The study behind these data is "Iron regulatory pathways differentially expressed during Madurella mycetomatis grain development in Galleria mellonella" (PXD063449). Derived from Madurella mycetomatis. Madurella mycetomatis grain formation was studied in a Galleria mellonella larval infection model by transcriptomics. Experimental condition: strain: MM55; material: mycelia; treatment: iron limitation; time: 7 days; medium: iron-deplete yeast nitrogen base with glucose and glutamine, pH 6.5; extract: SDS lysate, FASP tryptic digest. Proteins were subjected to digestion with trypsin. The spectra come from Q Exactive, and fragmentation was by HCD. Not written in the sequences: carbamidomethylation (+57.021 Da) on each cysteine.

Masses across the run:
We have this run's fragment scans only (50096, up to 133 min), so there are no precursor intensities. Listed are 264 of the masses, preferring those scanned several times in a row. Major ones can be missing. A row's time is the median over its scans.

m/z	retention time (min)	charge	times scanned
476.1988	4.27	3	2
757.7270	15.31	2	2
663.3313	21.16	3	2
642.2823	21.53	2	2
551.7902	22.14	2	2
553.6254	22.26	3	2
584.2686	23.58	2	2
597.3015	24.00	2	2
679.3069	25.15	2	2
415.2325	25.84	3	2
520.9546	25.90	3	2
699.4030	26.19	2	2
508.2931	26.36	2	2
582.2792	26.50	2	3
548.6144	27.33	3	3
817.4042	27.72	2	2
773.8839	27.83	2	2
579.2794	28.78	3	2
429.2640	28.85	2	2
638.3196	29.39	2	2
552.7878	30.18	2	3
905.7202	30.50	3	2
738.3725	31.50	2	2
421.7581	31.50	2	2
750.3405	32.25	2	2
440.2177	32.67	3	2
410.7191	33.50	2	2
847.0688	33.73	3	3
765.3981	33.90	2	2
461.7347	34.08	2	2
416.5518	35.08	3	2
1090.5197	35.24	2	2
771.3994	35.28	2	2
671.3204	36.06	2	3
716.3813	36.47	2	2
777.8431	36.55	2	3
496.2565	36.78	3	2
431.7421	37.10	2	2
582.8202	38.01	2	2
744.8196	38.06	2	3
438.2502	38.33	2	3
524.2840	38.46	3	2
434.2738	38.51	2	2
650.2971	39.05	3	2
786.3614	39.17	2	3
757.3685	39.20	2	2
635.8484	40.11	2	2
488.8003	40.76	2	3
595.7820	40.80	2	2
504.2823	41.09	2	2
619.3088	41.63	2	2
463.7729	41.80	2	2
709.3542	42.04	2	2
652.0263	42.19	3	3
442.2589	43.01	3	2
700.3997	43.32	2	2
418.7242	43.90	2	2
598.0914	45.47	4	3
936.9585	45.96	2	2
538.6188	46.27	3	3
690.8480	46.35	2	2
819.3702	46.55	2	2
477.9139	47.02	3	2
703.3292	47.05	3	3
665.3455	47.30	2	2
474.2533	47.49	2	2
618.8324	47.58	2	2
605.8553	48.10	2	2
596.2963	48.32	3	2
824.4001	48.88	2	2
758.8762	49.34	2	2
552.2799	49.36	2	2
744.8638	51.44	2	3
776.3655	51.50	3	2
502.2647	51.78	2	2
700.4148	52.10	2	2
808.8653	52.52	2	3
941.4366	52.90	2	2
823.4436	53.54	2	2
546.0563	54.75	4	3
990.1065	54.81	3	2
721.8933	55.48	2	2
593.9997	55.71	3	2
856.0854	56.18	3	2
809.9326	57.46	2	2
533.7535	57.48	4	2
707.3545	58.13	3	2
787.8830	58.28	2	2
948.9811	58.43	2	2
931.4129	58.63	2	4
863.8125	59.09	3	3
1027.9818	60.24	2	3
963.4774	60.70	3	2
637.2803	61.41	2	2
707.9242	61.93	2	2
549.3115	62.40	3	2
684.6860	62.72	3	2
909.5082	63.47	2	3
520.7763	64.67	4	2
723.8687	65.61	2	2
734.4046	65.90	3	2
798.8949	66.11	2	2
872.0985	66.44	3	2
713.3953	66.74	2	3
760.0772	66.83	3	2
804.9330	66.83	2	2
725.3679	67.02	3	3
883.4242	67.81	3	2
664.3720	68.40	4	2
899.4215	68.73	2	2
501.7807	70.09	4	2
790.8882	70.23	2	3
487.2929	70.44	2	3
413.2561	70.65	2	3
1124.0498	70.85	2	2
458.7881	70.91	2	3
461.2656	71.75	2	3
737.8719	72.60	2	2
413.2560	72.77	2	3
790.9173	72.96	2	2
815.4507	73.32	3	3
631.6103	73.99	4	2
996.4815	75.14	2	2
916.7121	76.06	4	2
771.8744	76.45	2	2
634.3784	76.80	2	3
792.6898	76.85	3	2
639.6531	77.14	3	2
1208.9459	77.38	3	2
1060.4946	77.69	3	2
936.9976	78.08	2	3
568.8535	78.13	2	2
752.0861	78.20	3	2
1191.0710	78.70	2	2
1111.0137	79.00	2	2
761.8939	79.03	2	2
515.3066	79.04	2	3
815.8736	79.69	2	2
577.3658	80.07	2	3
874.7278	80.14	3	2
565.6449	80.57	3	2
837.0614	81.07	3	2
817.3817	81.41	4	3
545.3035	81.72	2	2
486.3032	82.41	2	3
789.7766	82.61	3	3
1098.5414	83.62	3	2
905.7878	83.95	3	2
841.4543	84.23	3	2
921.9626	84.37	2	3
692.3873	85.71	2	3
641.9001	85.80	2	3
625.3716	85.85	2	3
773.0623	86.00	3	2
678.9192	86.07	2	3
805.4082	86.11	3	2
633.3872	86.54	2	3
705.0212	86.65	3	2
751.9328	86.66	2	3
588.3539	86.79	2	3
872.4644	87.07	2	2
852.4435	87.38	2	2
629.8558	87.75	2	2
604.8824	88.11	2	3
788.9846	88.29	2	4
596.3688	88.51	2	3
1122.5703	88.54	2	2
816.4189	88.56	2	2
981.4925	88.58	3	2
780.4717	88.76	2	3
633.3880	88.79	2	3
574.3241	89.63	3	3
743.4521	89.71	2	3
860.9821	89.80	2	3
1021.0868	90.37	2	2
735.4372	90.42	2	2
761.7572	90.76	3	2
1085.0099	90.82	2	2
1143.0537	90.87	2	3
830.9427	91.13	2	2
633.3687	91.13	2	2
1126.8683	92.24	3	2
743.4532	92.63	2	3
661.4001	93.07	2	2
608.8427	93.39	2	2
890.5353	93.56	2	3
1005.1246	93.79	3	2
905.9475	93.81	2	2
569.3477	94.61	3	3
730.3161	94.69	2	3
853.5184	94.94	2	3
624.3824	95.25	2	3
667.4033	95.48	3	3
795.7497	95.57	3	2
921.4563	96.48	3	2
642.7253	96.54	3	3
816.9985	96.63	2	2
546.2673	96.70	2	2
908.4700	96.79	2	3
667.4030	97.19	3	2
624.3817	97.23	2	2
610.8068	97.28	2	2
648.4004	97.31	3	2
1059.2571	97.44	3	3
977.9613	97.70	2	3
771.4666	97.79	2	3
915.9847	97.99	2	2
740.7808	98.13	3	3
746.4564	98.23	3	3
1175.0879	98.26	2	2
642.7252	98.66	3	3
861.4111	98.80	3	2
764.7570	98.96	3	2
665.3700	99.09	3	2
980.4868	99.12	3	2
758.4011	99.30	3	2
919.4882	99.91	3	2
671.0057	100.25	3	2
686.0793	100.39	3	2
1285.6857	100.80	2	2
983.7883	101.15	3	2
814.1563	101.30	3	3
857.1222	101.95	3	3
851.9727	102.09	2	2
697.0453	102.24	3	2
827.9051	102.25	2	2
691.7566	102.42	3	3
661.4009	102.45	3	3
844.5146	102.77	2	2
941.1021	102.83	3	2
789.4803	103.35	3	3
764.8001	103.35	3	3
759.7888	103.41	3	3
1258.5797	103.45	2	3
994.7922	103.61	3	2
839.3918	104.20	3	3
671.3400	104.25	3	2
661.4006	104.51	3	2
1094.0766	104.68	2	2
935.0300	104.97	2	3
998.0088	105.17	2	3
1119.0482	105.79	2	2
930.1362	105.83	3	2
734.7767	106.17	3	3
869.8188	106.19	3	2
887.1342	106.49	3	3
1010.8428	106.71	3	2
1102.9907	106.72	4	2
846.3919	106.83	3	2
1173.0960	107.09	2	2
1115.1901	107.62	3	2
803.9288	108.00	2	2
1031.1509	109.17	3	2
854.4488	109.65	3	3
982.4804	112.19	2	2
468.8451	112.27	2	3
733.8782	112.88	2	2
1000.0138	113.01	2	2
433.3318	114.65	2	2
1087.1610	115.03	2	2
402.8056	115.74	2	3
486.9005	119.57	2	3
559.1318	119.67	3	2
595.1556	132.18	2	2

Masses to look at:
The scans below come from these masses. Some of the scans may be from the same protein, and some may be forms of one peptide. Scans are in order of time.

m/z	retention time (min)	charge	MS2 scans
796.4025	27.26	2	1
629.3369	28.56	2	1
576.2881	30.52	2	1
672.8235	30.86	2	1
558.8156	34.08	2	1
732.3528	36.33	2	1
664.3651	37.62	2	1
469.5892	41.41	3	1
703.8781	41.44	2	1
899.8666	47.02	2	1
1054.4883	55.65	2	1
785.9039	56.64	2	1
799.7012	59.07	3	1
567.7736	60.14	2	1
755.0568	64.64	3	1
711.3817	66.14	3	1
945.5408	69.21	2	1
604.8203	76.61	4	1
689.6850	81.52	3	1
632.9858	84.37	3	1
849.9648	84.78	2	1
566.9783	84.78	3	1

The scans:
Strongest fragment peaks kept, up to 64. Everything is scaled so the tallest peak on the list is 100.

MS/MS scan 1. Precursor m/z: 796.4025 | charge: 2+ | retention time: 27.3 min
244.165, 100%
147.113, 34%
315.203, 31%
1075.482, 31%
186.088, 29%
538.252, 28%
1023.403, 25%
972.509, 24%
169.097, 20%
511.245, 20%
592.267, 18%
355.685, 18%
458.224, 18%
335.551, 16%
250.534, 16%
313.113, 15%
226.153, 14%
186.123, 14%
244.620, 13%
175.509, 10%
Explained peaks: 147.113 -> y1 +K; 244.165 -> y2 +P; 315.203 -> y3 +A; 972.509 -> y10; 226.153 -> y2-H2O
Interpretation: KYNVDADGLTAEAPK, highly likely
Source protein: Nucleolar protein 58 (MMYC01_210313, A0A175VP80)

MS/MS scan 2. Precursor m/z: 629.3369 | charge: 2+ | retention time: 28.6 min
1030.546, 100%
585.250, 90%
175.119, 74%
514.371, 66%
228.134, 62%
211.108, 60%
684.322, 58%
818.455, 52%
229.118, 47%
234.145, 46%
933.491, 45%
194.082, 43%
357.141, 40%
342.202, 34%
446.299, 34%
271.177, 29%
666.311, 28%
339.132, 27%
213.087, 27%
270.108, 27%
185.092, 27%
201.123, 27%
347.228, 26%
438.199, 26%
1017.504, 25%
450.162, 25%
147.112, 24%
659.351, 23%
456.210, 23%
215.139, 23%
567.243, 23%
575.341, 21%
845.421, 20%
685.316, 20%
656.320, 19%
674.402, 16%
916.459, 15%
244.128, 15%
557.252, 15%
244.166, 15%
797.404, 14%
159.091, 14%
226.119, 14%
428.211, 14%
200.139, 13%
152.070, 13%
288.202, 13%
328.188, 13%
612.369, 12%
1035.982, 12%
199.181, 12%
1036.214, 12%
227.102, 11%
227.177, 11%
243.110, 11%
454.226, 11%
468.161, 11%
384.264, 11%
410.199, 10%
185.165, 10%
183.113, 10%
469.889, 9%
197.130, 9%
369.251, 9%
Explained peaks: 147.112 -> y1 +K; 234.145 -> y2 +S; 347.228 -> y3 +L; 446.299 -> y4 +V; 575.341 -> y5 +E; 674.402 -> y6 +V; 818.455 -> y8 +GS; 933.491 -> y9 +D; 1030.546 -> y10 +P; 228.134 -> b2 +VQ; 916.459 -> y9-NH3; 211.108 -> b2-NH3; 567.243 -> b6-NH3; 666.311 -> b7-NH3; 200.139 -> a2; 226.119 -> int. GSV-H2O; 244.128 -> int. GSV; 270.108 -> int. PDG; 328.188 -> int. VEV; 342.202 -> int. EVL; 357.141 -> int. PDGS; 456.210 -> int. PDGSV; 585.250 -> int. PDGSVE
Interpretation: VQPDGSVEVLSK, almost certain
Source protein: Nucleolar protein 58 (MMYC01_210313, A0A175VP80)

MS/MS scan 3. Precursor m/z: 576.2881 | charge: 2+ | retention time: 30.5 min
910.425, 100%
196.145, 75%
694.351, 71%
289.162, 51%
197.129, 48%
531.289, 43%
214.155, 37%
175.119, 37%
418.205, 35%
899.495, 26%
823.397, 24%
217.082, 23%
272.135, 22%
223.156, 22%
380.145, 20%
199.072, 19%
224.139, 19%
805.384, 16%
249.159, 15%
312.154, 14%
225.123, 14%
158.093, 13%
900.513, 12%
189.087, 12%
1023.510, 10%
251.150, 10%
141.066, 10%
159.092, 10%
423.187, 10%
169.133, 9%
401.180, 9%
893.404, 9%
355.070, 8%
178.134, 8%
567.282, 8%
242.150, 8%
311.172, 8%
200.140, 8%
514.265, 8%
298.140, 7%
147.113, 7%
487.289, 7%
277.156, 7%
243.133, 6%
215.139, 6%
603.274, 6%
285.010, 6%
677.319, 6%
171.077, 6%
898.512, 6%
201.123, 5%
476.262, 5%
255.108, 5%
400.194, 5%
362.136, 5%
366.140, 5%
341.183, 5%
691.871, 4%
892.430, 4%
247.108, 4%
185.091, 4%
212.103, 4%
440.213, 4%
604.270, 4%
Explained peaks: 175.119 -> y1 +R; 289.162 -> y2 +N; 418.205 -> y3 +E; 531.289 -> y4 +L; 694.351 -> y5 +Y; 823.397 -> y6 +E; 910.425 -> y7 +S; 1023.510 -> y8 +L; 242.150 -> b2 +QL; 158.093 -> y1-NH3; 272.135 -> y2-NH3; 400.194 -> y3-H2O; 401.180 -> y3-NH3; 514.265 -> y4-NH3; 805.384 -> y6-H2O; 893.404 -> y7-NH3; 224.139 -> b2-H2O; 225.123 -> b2-NH3; 311.172 -> b3-H2O; 312.154 -> b3-NH3; 440.213 -> b4-H2O; 603.274 -> b5-H2O; 214.155 -> a2; 567.282 -> precursor-H2O++; 189.087 -> int. SE-CO; 199.072 -> int. SE-H2O; 201.123 -> int. LS; 215.139 -> int. LE-CO; 217.082 -> int. SE; 243.133 -> int. LE; 249.159 -> int. YL-CO; 277.156 -> int. YL; 362.136 -> int. SEY-H2O; 380.145 -> int. SEY
Interpretation: QLSEYLENR, almost certain
Source protein: Nucleolar protein 58 (MMYC01_210313, A0A175VP80)

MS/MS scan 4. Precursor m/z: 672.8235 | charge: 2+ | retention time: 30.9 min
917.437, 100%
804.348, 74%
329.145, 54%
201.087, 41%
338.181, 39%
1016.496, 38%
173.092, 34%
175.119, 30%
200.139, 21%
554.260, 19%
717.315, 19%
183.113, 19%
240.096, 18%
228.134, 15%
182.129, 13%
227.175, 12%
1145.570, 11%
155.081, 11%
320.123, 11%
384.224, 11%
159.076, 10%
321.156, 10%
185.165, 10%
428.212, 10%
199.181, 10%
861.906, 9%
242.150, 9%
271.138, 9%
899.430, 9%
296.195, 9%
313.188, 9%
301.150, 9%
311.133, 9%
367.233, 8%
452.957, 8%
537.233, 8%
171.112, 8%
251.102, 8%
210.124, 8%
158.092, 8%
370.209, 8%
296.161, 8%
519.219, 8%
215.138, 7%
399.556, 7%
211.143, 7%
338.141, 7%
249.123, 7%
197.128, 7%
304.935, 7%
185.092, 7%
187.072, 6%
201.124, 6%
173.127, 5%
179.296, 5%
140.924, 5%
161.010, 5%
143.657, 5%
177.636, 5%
Explained peaks: 175.119 -> y1 +R; 338.181 -> y2 +Y; 554.260 -> y4 +SE; 717.315 -> y5 +Y; 804.348 -> y6 +S; 917.437 -> y7 +I; 1016.496 -> y8 +V; 201.087 -> b2 +AE; 329.145 -> b3 +Q; 428.212 -> b4 +V; 158.092 -> y1-NH3; 321.156 -> y2-NH3; 537.233 -> y4-NH3; 899.430 -> y7-H2O; 311.133 -> b3-H2O; 173.092 -> a2; 301.150 -> a3; 173.127 -> int. IS-CO; 183.113 -> int. IS-H2O; 200.139 -> int. QV-CO; 201.124 -> int. IS; 228.134 -> int. QV; 251.102 -> int. SY
Interpretation: AEQVISYSEYR, almost certain
Source protein: Nucleolar protein 58 (MMYC01_210313, A0A175VP80)

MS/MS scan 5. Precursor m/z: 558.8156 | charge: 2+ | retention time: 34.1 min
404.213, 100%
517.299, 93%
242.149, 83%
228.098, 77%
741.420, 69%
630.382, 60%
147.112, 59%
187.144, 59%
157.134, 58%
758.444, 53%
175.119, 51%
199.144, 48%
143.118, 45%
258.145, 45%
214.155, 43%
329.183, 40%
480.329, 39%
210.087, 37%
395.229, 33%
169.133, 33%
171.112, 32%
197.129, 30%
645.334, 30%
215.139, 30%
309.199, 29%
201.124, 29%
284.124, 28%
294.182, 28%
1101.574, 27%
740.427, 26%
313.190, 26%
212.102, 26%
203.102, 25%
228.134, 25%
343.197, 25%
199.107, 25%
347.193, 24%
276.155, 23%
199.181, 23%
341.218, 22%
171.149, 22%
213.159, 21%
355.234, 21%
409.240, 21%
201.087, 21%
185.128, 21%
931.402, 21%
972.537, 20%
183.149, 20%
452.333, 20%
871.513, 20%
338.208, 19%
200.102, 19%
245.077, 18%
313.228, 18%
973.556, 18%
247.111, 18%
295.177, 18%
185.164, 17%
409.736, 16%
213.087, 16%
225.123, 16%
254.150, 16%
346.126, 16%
Explained peaks: 147.112 -> y1 +K; 276.155 -> y2 +E; 347.193 -> y3 +A; 404.213 -> y4 +G; 517.299 -> y5 +L; 630.382 -> y6 +I; 758.444 -> y7 +Q; 258.145 -> y2-H2O; 329.183 -> y3-H2O; 740.427 -> y7-H2O; 741.420 -> y7-NH3; 228.098 -> b3-H2O; 242.149 -> int. LGA; 343.197 -> int. TIQ; 355.234 -> int. IQI
Interpretation: GSTIQILGAEK, almost certain
Source protein: Nucleolar protein 58 (MMYC01_210313, A0A175VP80)

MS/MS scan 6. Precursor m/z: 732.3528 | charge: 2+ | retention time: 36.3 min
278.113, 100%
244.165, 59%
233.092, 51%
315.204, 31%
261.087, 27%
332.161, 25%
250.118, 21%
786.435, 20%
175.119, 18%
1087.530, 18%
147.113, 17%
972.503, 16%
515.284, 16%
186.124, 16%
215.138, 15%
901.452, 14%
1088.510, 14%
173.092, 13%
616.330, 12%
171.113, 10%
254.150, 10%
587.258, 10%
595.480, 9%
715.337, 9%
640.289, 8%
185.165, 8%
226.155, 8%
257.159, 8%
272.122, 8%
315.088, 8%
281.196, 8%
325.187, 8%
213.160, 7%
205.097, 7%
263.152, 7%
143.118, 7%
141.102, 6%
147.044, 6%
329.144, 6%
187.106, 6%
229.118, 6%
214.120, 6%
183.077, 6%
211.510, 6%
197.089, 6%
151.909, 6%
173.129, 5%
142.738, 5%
Compared with scan 1, the neutral mass is about 128.10 Da lighter. The peaks in common include scan 1's y1, y2, y3 and y10.
Explained peaks: 147.113 -> y1 +K; 244.165 -> y2 +P; 315.204 -> y3 +A; 515.284 -> y5 +AE; 616.330 -> y6 +T; 786.435 -> y8 +GL; 901.452 -> y9 +D; 972.503 -> y10 +A; 1087.530 -> y11 +D; 278.113 -> b2 +YN; 226.155 -> y2-H2O; 261.087 -> b2-NH3; 250.118 -> a2; 143.118 -> int. GL-CO; 171.113 -> int. GL; 173.092 -> int. TA; 186.124 -> int. NV-CO; 214.120 -> int. NV; 215.138 -> int. LT; 272.122 -> int. AEA; 329.144 -> int. NVD
Interpretation: YNVDADGLTAEAPK, almost certain
Source protein: Nucleolar protein 58 (MMYC01_210313, A0A175VP80)

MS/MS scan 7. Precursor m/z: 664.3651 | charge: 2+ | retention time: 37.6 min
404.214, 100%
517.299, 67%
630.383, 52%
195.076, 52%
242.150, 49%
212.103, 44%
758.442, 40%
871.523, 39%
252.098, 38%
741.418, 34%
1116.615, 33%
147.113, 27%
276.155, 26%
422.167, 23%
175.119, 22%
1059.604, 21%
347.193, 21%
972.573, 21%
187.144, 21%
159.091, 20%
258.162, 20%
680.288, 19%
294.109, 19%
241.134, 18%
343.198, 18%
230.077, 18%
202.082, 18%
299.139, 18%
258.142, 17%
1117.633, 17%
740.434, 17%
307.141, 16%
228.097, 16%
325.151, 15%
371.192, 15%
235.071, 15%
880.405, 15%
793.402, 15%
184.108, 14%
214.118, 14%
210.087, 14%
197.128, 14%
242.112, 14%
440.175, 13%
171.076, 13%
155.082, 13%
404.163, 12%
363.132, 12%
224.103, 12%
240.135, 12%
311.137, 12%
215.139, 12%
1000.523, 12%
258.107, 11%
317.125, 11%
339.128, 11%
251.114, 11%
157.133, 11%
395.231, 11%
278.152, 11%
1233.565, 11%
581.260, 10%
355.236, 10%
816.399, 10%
Compared with scan 5, the neutral mass is about 211.10 Da heavier. Recurring here: that scan's y1, y2, y3, y4, y5, y6 and y7.
Explained peaks: 147.113 -> y1 +K; 276.155 -> y2 +E; 347.193 -> y3 +A; 404.214 -> y4 +G; 517.299 -> y5 +L; 630.383 -> y6 +I; 758.442 -> y7 +Q; 871.523 -> y8 +I; 972.573 -> y9 +T; 1059.604 -> y10 +S; 212.103 -> b2 +NP; 258.142 -> y2-H2O; 740.434 -> y7-H2O; 741.418 -> y7-NH3; 195.076 -> b2-NH3; 251.114 -> b3-H2O; 252.098 -> b3-NH3; 339.128 -> b4-NH3; 440.175 -> b5-NH3; 184.108 -> a2; 155.082 -> int. PG; 187.144 -> int. TI-CO; 197.128 -> int. TI-H2O; 215.139 -> int. TI; 224.103 -> int. PGS-H2O; 242.112 -> int. PGS; 242.150 -> int. IQ; 258.107 -> int. GAE; 343.198 -> int. TIQ; 355.236 -> int. IQI; 371.192 -> int. LGAE
Interpretation: NPGSTIQILGAEK, almost certain
Source protein: Nucleolar protein 58 (MMYC01_210313, A0A175VP80)

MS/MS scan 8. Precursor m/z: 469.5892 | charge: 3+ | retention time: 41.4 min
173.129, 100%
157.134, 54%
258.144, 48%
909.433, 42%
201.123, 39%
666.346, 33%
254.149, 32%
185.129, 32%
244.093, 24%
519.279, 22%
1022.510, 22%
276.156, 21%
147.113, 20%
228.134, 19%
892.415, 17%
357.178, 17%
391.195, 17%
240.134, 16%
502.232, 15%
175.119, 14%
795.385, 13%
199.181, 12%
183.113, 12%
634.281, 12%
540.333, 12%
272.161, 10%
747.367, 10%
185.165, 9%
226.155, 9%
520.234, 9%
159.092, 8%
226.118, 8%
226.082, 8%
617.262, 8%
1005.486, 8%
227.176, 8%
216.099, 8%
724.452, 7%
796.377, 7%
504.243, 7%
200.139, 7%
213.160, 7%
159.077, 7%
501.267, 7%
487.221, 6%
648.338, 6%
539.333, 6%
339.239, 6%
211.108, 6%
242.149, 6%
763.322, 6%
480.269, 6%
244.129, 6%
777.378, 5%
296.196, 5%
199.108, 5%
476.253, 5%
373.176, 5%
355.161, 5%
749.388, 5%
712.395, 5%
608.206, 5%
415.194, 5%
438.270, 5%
Explained peaks: 147.113 -> y1 +K; 276.156 -> y2 +E; 519.279 -> y4 +KD; 666.346 -> y5 +F; 795.385 -> y6 +E; 909.433 -> y7 +N; 1022.510 -> y8 +L; 185.129 -> b2 +LA; 272.161 -> b3 +S; 258.144 -> y2-H2O; 373.176 -> y3-H2O; 501.267 -> y4-H2O; 648.338 -> y5-H2O; 777.378 -> y6-H2O; 1005.486 -> y8-NH3; 254.149 -> b3-H2O; 157.134 -> a2; 159.077 -> int. AS; 173.129 -> int. SL-CO; 183.113 -> int. SL-H2O; 199.181 -> int. LL-CO; 200.139 -> int. LN-CO; 201.123 -> int. SL; 216.099 -> int. NE-CO; 226.082 -> int. NE-H2O; 227.176 -> int. LL; 228.134 -> int. LN; 244.093 -> int. NE; 244.129 -> int. KD; 357.178 -> int. LNE; 391.195 -> int. FKD; 504.243 -> int. LNEF
Interpretation: LASLLNEFKDEK, almost certain
Source protein: Nucleolar protein 58 (MMYC01_210313, A0A175VP80)

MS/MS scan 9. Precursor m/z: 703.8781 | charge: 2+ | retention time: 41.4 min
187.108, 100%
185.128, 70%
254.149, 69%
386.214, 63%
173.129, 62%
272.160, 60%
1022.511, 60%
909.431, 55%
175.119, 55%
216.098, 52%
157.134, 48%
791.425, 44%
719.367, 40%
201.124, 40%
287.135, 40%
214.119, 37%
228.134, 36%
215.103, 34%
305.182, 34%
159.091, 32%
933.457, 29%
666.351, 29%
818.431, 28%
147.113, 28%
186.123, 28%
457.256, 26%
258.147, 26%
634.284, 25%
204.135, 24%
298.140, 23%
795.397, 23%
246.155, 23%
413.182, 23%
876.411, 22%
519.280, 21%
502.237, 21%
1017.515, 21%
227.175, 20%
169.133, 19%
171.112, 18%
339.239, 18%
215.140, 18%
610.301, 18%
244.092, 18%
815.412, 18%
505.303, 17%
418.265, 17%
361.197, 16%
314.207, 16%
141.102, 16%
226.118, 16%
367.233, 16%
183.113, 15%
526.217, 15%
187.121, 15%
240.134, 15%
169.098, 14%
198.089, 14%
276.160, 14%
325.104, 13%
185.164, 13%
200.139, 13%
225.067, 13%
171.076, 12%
Same neutral mass as scan 8, at another charge and at about the same time. The peaks in common include scan 8's b3, y1, y2, y4, y5, y6, y7 and y8.
Explained peaks: 147.113 -> y1 +K; 276.160 -> y2 +E; 519.280 -> y4 +KD; 666.351 -> y5 +F; 795.397 -> y6 +E; 909.431 -> y7 +N; 1022.511 -> y8 +L; 185.128 -> b2 +LA; 272.160 -> b3 +S; 258.147 -> y2-H2O; 254.149 -> b3-H2O; 367.233 -> b4-H2O; 157.134 -> a2; 314.207 -> int. SLL
Interpretation: LASLLNEFKDEK, almost certain
Source protein: Nucleolar protein 58 (MMYC01_210313, A0A175VP80)

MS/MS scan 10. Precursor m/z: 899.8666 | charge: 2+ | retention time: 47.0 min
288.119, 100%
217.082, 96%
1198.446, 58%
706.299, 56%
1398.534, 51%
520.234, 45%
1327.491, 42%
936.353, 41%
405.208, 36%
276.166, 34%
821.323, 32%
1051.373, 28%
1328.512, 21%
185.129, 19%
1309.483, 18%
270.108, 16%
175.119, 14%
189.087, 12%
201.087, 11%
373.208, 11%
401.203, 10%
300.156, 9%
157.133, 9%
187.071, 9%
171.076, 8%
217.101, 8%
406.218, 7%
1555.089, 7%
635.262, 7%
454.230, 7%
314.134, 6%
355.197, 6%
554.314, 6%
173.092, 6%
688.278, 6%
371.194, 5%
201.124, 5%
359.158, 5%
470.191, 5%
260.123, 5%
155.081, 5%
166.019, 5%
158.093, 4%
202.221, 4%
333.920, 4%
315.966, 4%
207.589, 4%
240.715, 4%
Explained peaks: 175.119 -> y1 +R; 276.166 -> y2 +T; 405.208 -> y3 +E; 520.234 -> y4 +D; 635.262 -> y5 +D; 706.299 -> y6 +A; 821.323 -> y7 +D; 936.353 -> y8 +D; 1051.373 -> y9 +D; 1198.446 -> y10 +F; 1327.491 -> y11 +E; 1398.534 -> y12 +A; 217.082 -> b2 +TD; 288.119 -> b3 +A; 401.203 -> b4 +L; 158.093 -> y1-NH3; 1309.483 -> y11-H2O; 270.108 -> b3-H2O; 454.230 -> b5-H2O; 189.087 -> a2; 260.123 -> a3; 373.208 -> a4; 157.133 -> int. AL-CO; 173.092 -> int. AE-CO; 185.129 -> int. AL; 187.071 -> int. DA; 201.087 -> int. AE; 300.156 -> int. DAL; 371.194 -> int. DALA
Interpretation: TDALAEFDDDADDETR, almost certain
Source protein: Nucleolar protein 58 (MMYC01_210313, A0A175VP80)

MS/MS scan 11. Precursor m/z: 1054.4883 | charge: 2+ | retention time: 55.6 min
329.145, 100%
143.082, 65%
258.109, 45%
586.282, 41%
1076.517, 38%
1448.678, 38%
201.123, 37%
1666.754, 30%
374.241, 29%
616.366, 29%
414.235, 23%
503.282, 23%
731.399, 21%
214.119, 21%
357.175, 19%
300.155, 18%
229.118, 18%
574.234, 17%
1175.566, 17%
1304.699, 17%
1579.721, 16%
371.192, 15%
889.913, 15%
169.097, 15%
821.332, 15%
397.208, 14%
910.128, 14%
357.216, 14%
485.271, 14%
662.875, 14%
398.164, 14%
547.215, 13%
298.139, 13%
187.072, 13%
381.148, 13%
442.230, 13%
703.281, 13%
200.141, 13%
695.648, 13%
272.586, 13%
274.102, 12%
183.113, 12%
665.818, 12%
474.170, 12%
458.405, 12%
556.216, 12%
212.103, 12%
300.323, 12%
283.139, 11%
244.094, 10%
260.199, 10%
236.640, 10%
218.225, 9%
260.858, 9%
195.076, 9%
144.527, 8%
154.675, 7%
Explained peaks: 260.199 -> y2 +IK; 374.241 -> y3 +N; 503.282 -> y4 +E; 616.366 -> y5 +L; 731.399 -> y6 +D; 1076.517 -> y9 +SEE; 1175.566 -> y10 +V; 1448.678 -> y13 +GTD; 1579.721 -> y14 +M; 1666.754 -> y15 +S; 143.082 -> b2 +AA; 214.119 -> b3 +A; 329.145 -> b4 +D; 442.230 -> b5 +I; 357.216 -> y3-NH3; 485.271 -> y4-H2O; 414.235 -> a5; 183.113 -> int. IS-H2O; 187.072 -> int. AD; 201.123 -> int. IS; 229.118 -> int. DI; 244.094 -> int. EN; 258.109 -> int. AAD; 274.102 -> int. GTD; 300.155 -> int. ADI; 357.175 -> int. LEN; 371.192 -> int. AADI
Interpretation: AAADISMGTDVSEEDLENIK, almost certain
Source protein: Nucleolar protein 58 (MMYC01_210313, A0A175VP80)

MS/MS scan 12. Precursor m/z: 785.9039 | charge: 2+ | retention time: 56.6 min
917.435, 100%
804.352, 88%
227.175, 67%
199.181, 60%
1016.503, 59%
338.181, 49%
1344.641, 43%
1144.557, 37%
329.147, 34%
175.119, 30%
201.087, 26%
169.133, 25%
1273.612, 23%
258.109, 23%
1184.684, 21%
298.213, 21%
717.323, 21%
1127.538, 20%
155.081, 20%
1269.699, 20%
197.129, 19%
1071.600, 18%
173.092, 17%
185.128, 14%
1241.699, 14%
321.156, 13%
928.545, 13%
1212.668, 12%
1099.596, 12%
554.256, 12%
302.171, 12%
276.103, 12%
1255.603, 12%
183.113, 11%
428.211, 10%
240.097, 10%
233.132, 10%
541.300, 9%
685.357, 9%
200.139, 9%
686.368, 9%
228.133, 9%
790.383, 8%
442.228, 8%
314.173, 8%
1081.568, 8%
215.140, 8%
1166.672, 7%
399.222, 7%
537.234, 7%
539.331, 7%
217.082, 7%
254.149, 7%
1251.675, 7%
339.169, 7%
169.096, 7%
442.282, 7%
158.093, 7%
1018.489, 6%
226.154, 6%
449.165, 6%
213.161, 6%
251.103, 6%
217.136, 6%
Against scan 4, the neutral mass is about 226.16 Da heavier. Recurring here: scan 4's y1, y2, y4, y5, y6, y7 and y8.
Explained peaks: 175.119 -> y1 +R; 338.181 -> y2 +Y; 554.256 -> y4 +SE; 717.323 -> y5 +Y; 804.352 -> y6 +S; 917.435 -> y7 +I; 1016.503 -> y8 +V; 1144.557 -> y9 +Q; 1273.612 -> y10 +E; 1344.641 -> y11 +A; 227.175 -> b2 +LL; 298.213 -> b3 +A; 158.093 -> y1-NH3; 321.156 -> y2-NH3; 537.234 -> y4-NH3; 1127.538 -> y9-NH3; 1255.603 -> y10-H2O; 199.181 -> a2; 173.092 -> int. AE-CO; 185.128 -> int. LA; 200.139 -> int. QV-CO; 201.087 -> int. AE; 213.161 -> int. VI; 217.082 -> int. SE; 228.133 -> int. QV; 240.097 -> int. EQ-H2O; 251.103 -> int. SY; 258.109 -> int. EQ; 314.173 -> int. LAE; 329.147 -> int. AEQ; 428.211 -> int. AEQV; 442.228 -> int. LAEQ
Interpretation: LLAEQVISYSEYR, highly likely
Source protein: Nucleolar protein 58 (MMYC01_210313, A0A175VP80)

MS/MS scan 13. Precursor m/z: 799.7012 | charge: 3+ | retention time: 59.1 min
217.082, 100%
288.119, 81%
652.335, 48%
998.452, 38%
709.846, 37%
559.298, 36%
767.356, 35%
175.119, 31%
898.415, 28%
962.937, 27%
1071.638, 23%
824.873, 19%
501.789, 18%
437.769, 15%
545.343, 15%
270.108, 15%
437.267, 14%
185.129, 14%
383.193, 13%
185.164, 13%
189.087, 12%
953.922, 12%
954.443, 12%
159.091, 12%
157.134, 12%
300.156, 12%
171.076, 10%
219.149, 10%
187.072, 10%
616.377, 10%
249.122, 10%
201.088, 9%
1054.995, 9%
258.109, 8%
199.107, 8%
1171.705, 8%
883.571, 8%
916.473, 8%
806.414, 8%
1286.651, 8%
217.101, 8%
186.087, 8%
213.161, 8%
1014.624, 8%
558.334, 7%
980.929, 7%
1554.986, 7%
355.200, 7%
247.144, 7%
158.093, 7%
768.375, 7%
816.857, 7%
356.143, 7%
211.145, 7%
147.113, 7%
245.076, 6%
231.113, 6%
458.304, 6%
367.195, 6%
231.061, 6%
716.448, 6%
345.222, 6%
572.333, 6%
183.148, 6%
Explained peaks: 175.119 -> y1 +R; 345.222 -> y3 +GI; 458.304 -> y4 +L; 545.343 -> y5 +S; 616.377 -> y6 +A; 437.267 -> y8++ +TR; 501.789 -> y9++ +E; 559.298 -> y10++ +D; 652.335 -> y12++ +AD; 709.846 -> y13++ +D; 767.356 -> y14++ +D; 824.873 -> y15++ +D; 898.415 -> y16++ +F; 962.937 -> y17++ +E; 998.452 -> y18++ +A; 1054.995 -> y19++ +L; 217.082 -> b2 +TD; 288.119 -> b3 +A; 158.093 -> y1-NH3; 1286.651 -> y12-NH3; 953.922 -> y17-H2O++; 270.108 -> b3-H2O; 383.193 -> b4-H2O; 189.087 -> a2; 157.134 -> int. AL-CO; 185.129 -> int. AL; 187.072 -> int. DA; 201.088 -> int. AE; 231.061 -> int. DD; 245.076 -> int. DE; 300.156 -> int. DAL; 437.769 -> y8++ iso1
Interpretation: TDALAEFDDDADDETRASLGIR picked at isotope +1, almost certain
Source protein: Nucleolar protein 58 (MMYC01_210313, A0A175VP80)

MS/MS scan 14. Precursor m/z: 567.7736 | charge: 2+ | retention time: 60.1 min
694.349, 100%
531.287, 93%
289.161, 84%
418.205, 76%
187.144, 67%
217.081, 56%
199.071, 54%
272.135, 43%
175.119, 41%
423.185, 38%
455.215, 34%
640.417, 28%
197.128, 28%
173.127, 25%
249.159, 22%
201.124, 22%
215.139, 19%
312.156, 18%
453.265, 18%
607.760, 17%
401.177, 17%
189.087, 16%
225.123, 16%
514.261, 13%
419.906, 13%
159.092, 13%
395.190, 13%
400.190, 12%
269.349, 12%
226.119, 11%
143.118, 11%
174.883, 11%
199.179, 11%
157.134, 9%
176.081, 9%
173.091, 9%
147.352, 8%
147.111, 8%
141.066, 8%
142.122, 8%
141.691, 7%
Against scan 3, this peptide measures about 17.03 Da lighter. The peaks in common include scan 3's y1, y2, y3, y4 and y5. Moved by the same mass: that scan's b2 to 225.123.
Explained peaks: 175.119 -> y1 +R; 289.161 -> y2 +N; 418.205 -> y3 +E; 531.287 -> y4 +L; 694.349 -> y5 +Y; 225.123 -> b2 +[Gln->pyro-Glu]-QL; 312.156 -> b3 +S; 272.135 -> y2-NH3; 400.190 -> y3-H2O; 401.177 -> y3-NH3; 514.261 -> y4-NH3; 423.185 -> b4-H2O; 197.128 -> a2; 173.127 -> int. LS-CO; 189.087 -> int. SE-CO; 199.071 -> int. SE-H2O; 201.124 -> int. LS; 217.081 -> int. SE
Interpretation: [Gln->pyro-Glu]-QLSEYLENR, almost certain
Source protein: Nucleolar protein 58 (MMYC01_210313, A0A175VP80)

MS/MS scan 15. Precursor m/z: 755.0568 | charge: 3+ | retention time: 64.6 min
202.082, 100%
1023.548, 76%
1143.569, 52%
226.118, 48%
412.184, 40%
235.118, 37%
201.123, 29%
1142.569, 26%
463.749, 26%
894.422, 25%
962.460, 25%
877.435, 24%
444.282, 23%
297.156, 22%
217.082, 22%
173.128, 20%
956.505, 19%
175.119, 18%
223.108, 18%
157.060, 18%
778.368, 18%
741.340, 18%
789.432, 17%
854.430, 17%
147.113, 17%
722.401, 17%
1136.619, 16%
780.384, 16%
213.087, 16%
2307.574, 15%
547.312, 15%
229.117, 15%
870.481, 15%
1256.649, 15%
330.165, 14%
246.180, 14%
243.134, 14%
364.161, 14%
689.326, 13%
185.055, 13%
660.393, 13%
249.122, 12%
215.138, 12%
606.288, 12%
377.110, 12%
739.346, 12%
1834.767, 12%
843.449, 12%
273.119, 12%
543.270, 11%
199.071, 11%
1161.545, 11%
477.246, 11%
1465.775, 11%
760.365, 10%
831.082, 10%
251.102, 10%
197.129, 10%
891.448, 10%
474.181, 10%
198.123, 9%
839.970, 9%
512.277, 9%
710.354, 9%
Explained peaks: 147.113 -> y1 +K; 246.180 -> y2 +V; 547.312 -> y5 +ETA; 660.393 -> y6 +I; 789.432 -> y7 +E; 463.749 -> y8++ +H; 1023.548 -> y9 +P; 512.277 -> y9++; 1136.619 -> y10 +L; 1465.775 -> y13 +SEI; 202.082 -> b2 +SN; 273.119 -> b3 +A; 201.123 -> y4-NH3++; 185.055 -> b2-NH3; 297.156 -> int. APQ; 330.165 -> int. LSE; 364.161 -> int. PHE; 412.184 -> int. PQAD; 477.246 -> int. LPHE; 606.288 -> int. PHEIE
Interpretation: SNAPQADLSEILPHEIETAVK picked at isotope +1, highly likely
Source protein: Nucleolar protein 58 (MMYC01_210313, A0A175VP80)

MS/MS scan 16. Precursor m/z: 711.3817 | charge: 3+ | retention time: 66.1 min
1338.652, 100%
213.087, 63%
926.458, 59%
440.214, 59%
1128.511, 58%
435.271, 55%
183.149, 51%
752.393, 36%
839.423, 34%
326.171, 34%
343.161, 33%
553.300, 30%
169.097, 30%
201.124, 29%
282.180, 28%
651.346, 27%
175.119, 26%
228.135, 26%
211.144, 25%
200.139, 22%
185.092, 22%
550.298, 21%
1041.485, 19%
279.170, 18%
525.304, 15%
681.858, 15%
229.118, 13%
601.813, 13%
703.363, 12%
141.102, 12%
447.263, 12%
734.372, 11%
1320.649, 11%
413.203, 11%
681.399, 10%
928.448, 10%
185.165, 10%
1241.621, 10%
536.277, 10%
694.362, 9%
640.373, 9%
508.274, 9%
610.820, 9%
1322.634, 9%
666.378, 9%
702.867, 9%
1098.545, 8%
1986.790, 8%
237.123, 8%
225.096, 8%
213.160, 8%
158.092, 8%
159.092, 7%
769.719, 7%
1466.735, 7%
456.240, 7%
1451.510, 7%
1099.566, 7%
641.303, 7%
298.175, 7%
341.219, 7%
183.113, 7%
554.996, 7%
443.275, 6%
Explained peaks: 175.119 -> y1 +R; 435.271 -> y3 +LF; 550.298 -> y4 +D; 651.346 -> y5 +T; 752.393 -> y6 +T; 839.423 -> y7 +S; 926.458 -> y8 +S; 1041.485 -> y9 +D; 1128.511 -> y10 +S; 1338.652 -> y12 +PI; 1466.735 -> y13 +K; 211.144 -> b2 +LP; 326.171 -> b3 +D; 553.300 -> b5 +LN; 666.378 -> b6 +I; 158.092 -> y1-NH3; 1320.649 -> y12-H2O; 183.149 -> a2; 298.175 -> a3; 525.304 -> a5; 183.113 -> int. IS-H2O; 185.092 -> int. PD-CO; 200.139 -> int. LN-CO; 201.124 -> int. IS; 213.087 -> int. PD; 228.135 -> int. LN; 229.118 -> int. DL; 341.219 -> int. LNI; 343.161 -> int. DLN; 413.203 -> int. PISD; 440.214 -> int. PDLN
Interpretation: LPDLNIKPISDSSTTDLFR, almost certain
Source protein: Nucleolar protein 58 (MMYC01_210313, A0A175VP80)

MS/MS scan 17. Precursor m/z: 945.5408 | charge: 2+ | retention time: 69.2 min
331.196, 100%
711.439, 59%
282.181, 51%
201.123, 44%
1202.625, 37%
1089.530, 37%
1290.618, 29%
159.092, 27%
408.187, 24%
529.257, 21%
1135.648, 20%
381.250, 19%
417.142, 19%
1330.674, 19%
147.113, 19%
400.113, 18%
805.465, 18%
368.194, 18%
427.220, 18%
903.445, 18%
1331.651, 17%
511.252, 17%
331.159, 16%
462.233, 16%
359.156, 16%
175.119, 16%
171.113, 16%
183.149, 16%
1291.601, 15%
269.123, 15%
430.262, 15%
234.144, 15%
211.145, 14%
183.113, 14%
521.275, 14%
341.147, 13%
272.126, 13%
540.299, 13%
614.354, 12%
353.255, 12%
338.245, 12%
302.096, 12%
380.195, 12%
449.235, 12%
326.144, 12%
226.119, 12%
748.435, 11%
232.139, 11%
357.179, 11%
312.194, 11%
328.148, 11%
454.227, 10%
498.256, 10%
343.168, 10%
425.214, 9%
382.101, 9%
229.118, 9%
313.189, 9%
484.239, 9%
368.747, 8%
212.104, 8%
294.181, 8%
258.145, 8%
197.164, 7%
Explained peaks: 147.113 -> y1 +K; 234.144 -> y2 +S; 331.196 -> y3 +P; 430.262 -> y4 +V; 711.439 -> y7 +PLA; 1135.648 -> y12; 171.113 -> b2 +GL; 258.145 -> b3 +S; 529.257 -> b6 +DGV; 313.189 -> y3-H2O; 511.252 -> b6-H2O; 269.123 -> int. GPN; 272.126 -> int. DGV; 282.181 -> int. PLA; 326.144 -> int. GPNG; 359.156 -> int. SDGV; 368.194 -> int. PNGV; 381.250 -> int. LLGP
Interpretation: GLSDGVLLGPNGVPLAVPSK, highly likely
Source protein: Nucleolar protein 58 (MMYC01_210313, A0A175VP80)

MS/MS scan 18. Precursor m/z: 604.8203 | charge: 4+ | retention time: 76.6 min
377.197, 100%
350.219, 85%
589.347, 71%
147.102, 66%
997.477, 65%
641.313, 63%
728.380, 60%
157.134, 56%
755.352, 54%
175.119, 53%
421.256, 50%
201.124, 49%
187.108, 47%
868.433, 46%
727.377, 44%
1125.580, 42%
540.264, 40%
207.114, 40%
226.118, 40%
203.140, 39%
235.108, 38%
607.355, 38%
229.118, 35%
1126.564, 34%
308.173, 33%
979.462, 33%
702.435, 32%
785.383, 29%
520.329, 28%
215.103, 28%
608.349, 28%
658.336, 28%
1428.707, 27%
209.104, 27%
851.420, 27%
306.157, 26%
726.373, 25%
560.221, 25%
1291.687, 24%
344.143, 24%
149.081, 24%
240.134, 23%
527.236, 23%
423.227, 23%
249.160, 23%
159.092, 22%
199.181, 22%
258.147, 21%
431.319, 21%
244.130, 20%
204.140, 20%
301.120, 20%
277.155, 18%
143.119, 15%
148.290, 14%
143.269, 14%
Explained peaks: 175.119 -> y1 +R; 306.157 -> y2 +M; 377.197 -> y3 +A; 540.264 -> y4 +Y; 641.313 -> y5 +T; 755.352 -> y6 +N; 868.433 -> y7 +L; 997.477 -> y8 +E; 1125.580 -> y9 +K; 350.219 -> b3 +IVH; 421.256 -> b4 +A; 520.329 -> b5 +V; 607.355 -> b6 +S; 1291.687 -> b12; 979.462 -> y8-H2O; 589.347 -> b6-H2O; 702.435 -> b7-H2O; 187.108 -> int. VS; 201.124 -> int. SL; 207.114 -> int. YA-CO; 209.104 -> int. HA; 229.118 -> int. LD; 235.108 -> int. YA; 240.134 -> int. KE-H2O; 244.130 -> int. DK; 258.147 -> int. KE; 308.173 -> int. VHA; 344.143 -> int. LDD
Interpretation: IVHAVSLLDDLDKELNTYAMR, almost certain
Source protein: Nucleolar protein 58 (MMYC01_210313, A0A175VP80)

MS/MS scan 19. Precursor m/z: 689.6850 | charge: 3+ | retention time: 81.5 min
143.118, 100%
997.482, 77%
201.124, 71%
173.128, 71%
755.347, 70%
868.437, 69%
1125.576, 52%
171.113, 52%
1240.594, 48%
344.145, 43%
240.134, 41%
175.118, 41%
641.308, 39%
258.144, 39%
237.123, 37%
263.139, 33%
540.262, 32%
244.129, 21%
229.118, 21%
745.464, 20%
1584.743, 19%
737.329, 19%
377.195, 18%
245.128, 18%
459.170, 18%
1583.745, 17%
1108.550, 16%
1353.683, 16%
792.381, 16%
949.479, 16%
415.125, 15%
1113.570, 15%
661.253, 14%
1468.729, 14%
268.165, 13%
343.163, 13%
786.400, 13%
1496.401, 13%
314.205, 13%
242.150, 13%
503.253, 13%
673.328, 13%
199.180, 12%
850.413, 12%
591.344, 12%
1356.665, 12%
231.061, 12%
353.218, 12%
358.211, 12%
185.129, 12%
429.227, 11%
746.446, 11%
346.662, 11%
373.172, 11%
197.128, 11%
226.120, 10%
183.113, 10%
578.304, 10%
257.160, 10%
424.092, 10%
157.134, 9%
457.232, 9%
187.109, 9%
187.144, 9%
Against scan 18, this peptide measures about 349.22 Da lighter. Recurring here: that scan's y1, y3, y4, y5, y6, y7, y8 and y9. Shifted by that mass: that scan's b5 to 171.113 (b2 here), b6 to 258.144 (b3 here).
Explained peaks: 175.118 -> y1 +R; 377.195 -> y3 +AM; 540.262 -> y4 +Y; 641.308 -> y5 +T; 755.347 -> y6 +N; 868.437 -> y7 +L; 997.482 -> y8 +E; 1125.576 -> y9 +K; 1240.594 -> y10 +D; 1353.683 -> y11 +L; 1468.729 -> y12 +D; 1583.745 -> y13 +D; 792.381 -> y13++; 171.113 -> b2 +AV; 258.144 -> b3 +S; 737.329 -> y6-H2O; 850.413 -> y7-H2O; 1108.550 -> y9-NH3; 240.134 -> b3-H2O; 353.218 -> b4-H2O; 143.118 -> a2; 173.128 -> int. SL-CO; 183.113 -> int. SL-H2O; 187.109 -> int. VS; 201.124 -> int. SL; 229.118 -> int. LD; 231.061 -> int. DD; 244.129 -> int. DK; 314.205 -> int. SLL; 344.145 -> int. LDD; 373.172 -> int. DKE; 457.232 -> int. LLDD; 459.170 -> int. DDLD; 1584.743 -> y13 iso1
Interpretation: AVSLLDDLDKELNTYAMR, almost certain
Source protein: Nucleolar protein 58 (MMYC01_210313, A0A175VP80)

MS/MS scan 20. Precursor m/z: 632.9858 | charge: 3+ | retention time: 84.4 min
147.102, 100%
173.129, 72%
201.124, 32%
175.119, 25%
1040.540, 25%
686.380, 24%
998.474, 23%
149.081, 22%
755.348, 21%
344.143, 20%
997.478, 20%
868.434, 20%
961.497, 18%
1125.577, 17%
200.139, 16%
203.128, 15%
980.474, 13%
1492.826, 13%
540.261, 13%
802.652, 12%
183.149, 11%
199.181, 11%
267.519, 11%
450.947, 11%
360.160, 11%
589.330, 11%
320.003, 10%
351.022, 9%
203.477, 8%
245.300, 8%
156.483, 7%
Relative to scan 19, the neutral mass is about 170.10 Da lighter. Shared peaks include scan 19's y1, y4, y6, y7, y8 and y9.
Explained peaks: 175.119 -> y1 +R; 540.261 -> y4 +YAM; 755.348 -> y6 +NT; 868.434 -> y7 +L; 997.478 -> y8 +E; 1125.577 -> y9 +K; 201.124 -> b2 +SL; 173.129 -> a2; 344.143 -> int. LDD; 998.474 -> y8 iso1
Interpretation: SLLDDLDKELNTYAMR, highly likely
Source protein: Nucleolar protein 58 (MMYC01_210313, A0A175VP80)

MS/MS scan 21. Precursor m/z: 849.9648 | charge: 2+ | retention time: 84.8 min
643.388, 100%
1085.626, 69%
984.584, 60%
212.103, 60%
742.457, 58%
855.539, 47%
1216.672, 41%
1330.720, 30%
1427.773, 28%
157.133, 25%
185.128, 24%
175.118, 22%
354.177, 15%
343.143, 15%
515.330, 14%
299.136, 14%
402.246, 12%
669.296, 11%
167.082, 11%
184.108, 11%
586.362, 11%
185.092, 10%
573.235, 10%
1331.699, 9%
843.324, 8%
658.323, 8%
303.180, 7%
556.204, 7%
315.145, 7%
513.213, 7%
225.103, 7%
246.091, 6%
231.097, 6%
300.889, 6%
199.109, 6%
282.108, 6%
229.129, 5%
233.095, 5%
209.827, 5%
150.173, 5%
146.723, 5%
Explained peaks: 175.118 -> y1 +R; 303.180 -> y3 +GA; 402.246 -> y4 +V; 515.330 -> y5 +L; 586.362 -> y6 +A; 643.388 -> y7 +G; 742.457 -> y8 +V; 855.539 -> y9 +L; 984.584 -> y10 +E; 1085.626 -> y11 +T; 1216.672 -> y12 +M; 1330.720 -> y13 +N; 1427.773 -> y14 +P; 185.128 -> b2 +AI; 229.129 -> y2-NH3; 157.133 -> a2; 167.082 -> int. SP-H2O; 184.108 -> int. PN-CO; 185.092 -> int. SP; 212.103 -> int. PN; 231.097 -> int. TE; 233.095 -> int. MT; 246.091 -> int. NM; 299.136 -> int. SPN; 343.143 -> int. PNM; 573.235 -> int. PNMTE
Interpretation: AISPNMTELVGALVGAR, almost certain
Source protein: Nucleolar protein 58 (MMYC01_210313, A0A175VP80)

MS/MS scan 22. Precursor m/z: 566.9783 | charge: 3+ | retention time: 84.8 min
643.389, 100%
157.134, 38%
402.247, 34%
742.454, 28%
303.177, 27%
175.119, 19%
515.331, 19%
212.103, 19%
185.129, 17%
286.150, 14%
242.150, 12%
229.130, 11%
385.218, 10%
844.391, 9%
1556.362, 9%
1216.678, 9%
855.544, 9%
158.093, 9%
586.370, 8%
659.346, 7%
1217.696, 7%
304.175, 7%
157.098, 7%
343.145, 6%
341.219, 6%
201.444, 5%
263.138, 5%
The same neutral mass as scan 21, at another charge and at about the same time. Recurring here: that scan's y3, y4, y5, y6, y7, y8, y9 and y12.
Explained peaks: 175.119 -> y1 +R; 303.177 -> y3 +GA; 402.247 -> y4 +V; 515.331 -> y5 +L; 586.370 -> y6 +A; 643.389 -> y7 +G; 742.454 -> y8 +V; 855.544 -> y9 +L; 1216.678 -> y12 +MTE; 185.129 -> b2 +AI; 844.391 -> b8; 158.093 -> y1-NH3; 229.130 -> y2-NH3; 286.150 -> y3-NH3; 385.218 -> y4-NH3; 157.134 -> a2; 157.098 -> int. VG; 212.103 -> int. PN; 242.150 -> int. GAL; 341.219 -> int. LVGA; 343.145 -> int. PNM
Interpretation: AISPNMTELVGALVGAR, almost certain
Source protein: Nucleolar protein 58 (MMYC01_210313, A0A175VP80)

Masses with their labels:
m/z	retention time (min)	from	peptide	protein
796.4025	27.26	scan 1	KYNVDADGLTAEAPK	Nucleolar protein 58 (A0A175VP80)
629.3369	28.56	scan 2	VQPDGSVEVLSK	Nucleolar protein 58 (A0A175VP80)
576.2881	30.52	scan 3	QLSEYLENR	Nucleolar protein 58 (A0A175VP80)
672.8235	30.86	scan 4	AEQVISYSEYR	Nucleolar protein 58 (A0A175VP80)
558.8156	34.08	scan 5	GSTIQILGAEK	Nucleolar protein 58 (A0A175VP80)
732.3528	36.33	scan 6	YNVDADGLTAEAPK	Nucleolar protein 58 (A0A175VP80)
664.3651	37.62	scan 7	NPGSTIQILGAEK	Nucleolar protein 58 (A0A175VP80)
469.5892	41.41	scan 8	LASLLNEFKDEK	Nucleolar protein 58 (A0A175VP80)
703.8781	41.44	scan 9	LASLLNEFKDEK	Nucleolar protein 58 (A0A175VP80)
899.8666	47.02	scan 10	TDALAEFDDDADDETR	Nucleolar protein 58 (A0A175VP80)
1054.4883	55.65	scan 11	AAADISMGTDVSEEDLENIK	Nucleolar protein 58 (A0A175VP80)
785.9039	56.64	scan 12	LLAEQVISYSEYR	Nucleolar protein 58 (A0A175VP80)
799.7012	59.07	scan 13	TDALAEFDDDADDETRASLGIR picked at isotope +1	Nucleolar protein 58 (A0A175VP80)
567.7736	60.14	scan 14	[Gln->pyro-Glu]-QLSEYLENR	Nucleolar protein 58 (A0A175VP80)
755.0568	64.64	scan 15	SNAPQADLSEILPHEIETAVK picked at isotope +1	Nucleolar protein 58 (A0A175VP80)
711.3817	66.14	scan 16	LPDLNIKPISDSSTTDLFR	Nucleolar protein 58 (A0A175VP80)
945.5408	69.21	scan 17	GLSDGVLLGPNGVPLAVPSK	Nucleolar protein 58 (A0A175VP80)
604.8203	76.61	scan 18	IVHAVSLLDDLDKELNTYAMR	Nucleolar protein 58 (A0A175VP80)
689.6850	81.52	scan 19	AVSLLDDLDKELNTYAMR	Nucleolar protein 58 (A0A175VP80)
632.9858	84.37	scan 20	SLLDDLDKELNTYAMR	Nucleolar protein 58 (A0A175VP80)
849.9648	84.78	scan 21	AISPNMTELVGALVGAR	Nucleolar protein 58 (A0A175VP80)
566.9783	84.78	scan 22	AISPNMTELVGALVGAR	Nucleolar protein 58 (A0A175VP80)

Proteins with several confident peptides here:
- Scans 1, 2, 3, 4, 5, 6, 7, 8, 9, 10, 11, 12, 13, 14, 15, 16, 17, 18, 19, 20, 21 and 22: 19 peptides of Nucleolar protein 58 (MMYC01_210313, A0A175VP80). These scans cover residues 17-28, 46-64, 109-129, 162-215, 217-225, 228-244, 258-270, 319-340, 356-375, 383-397 and 492-503 of its 550 residues.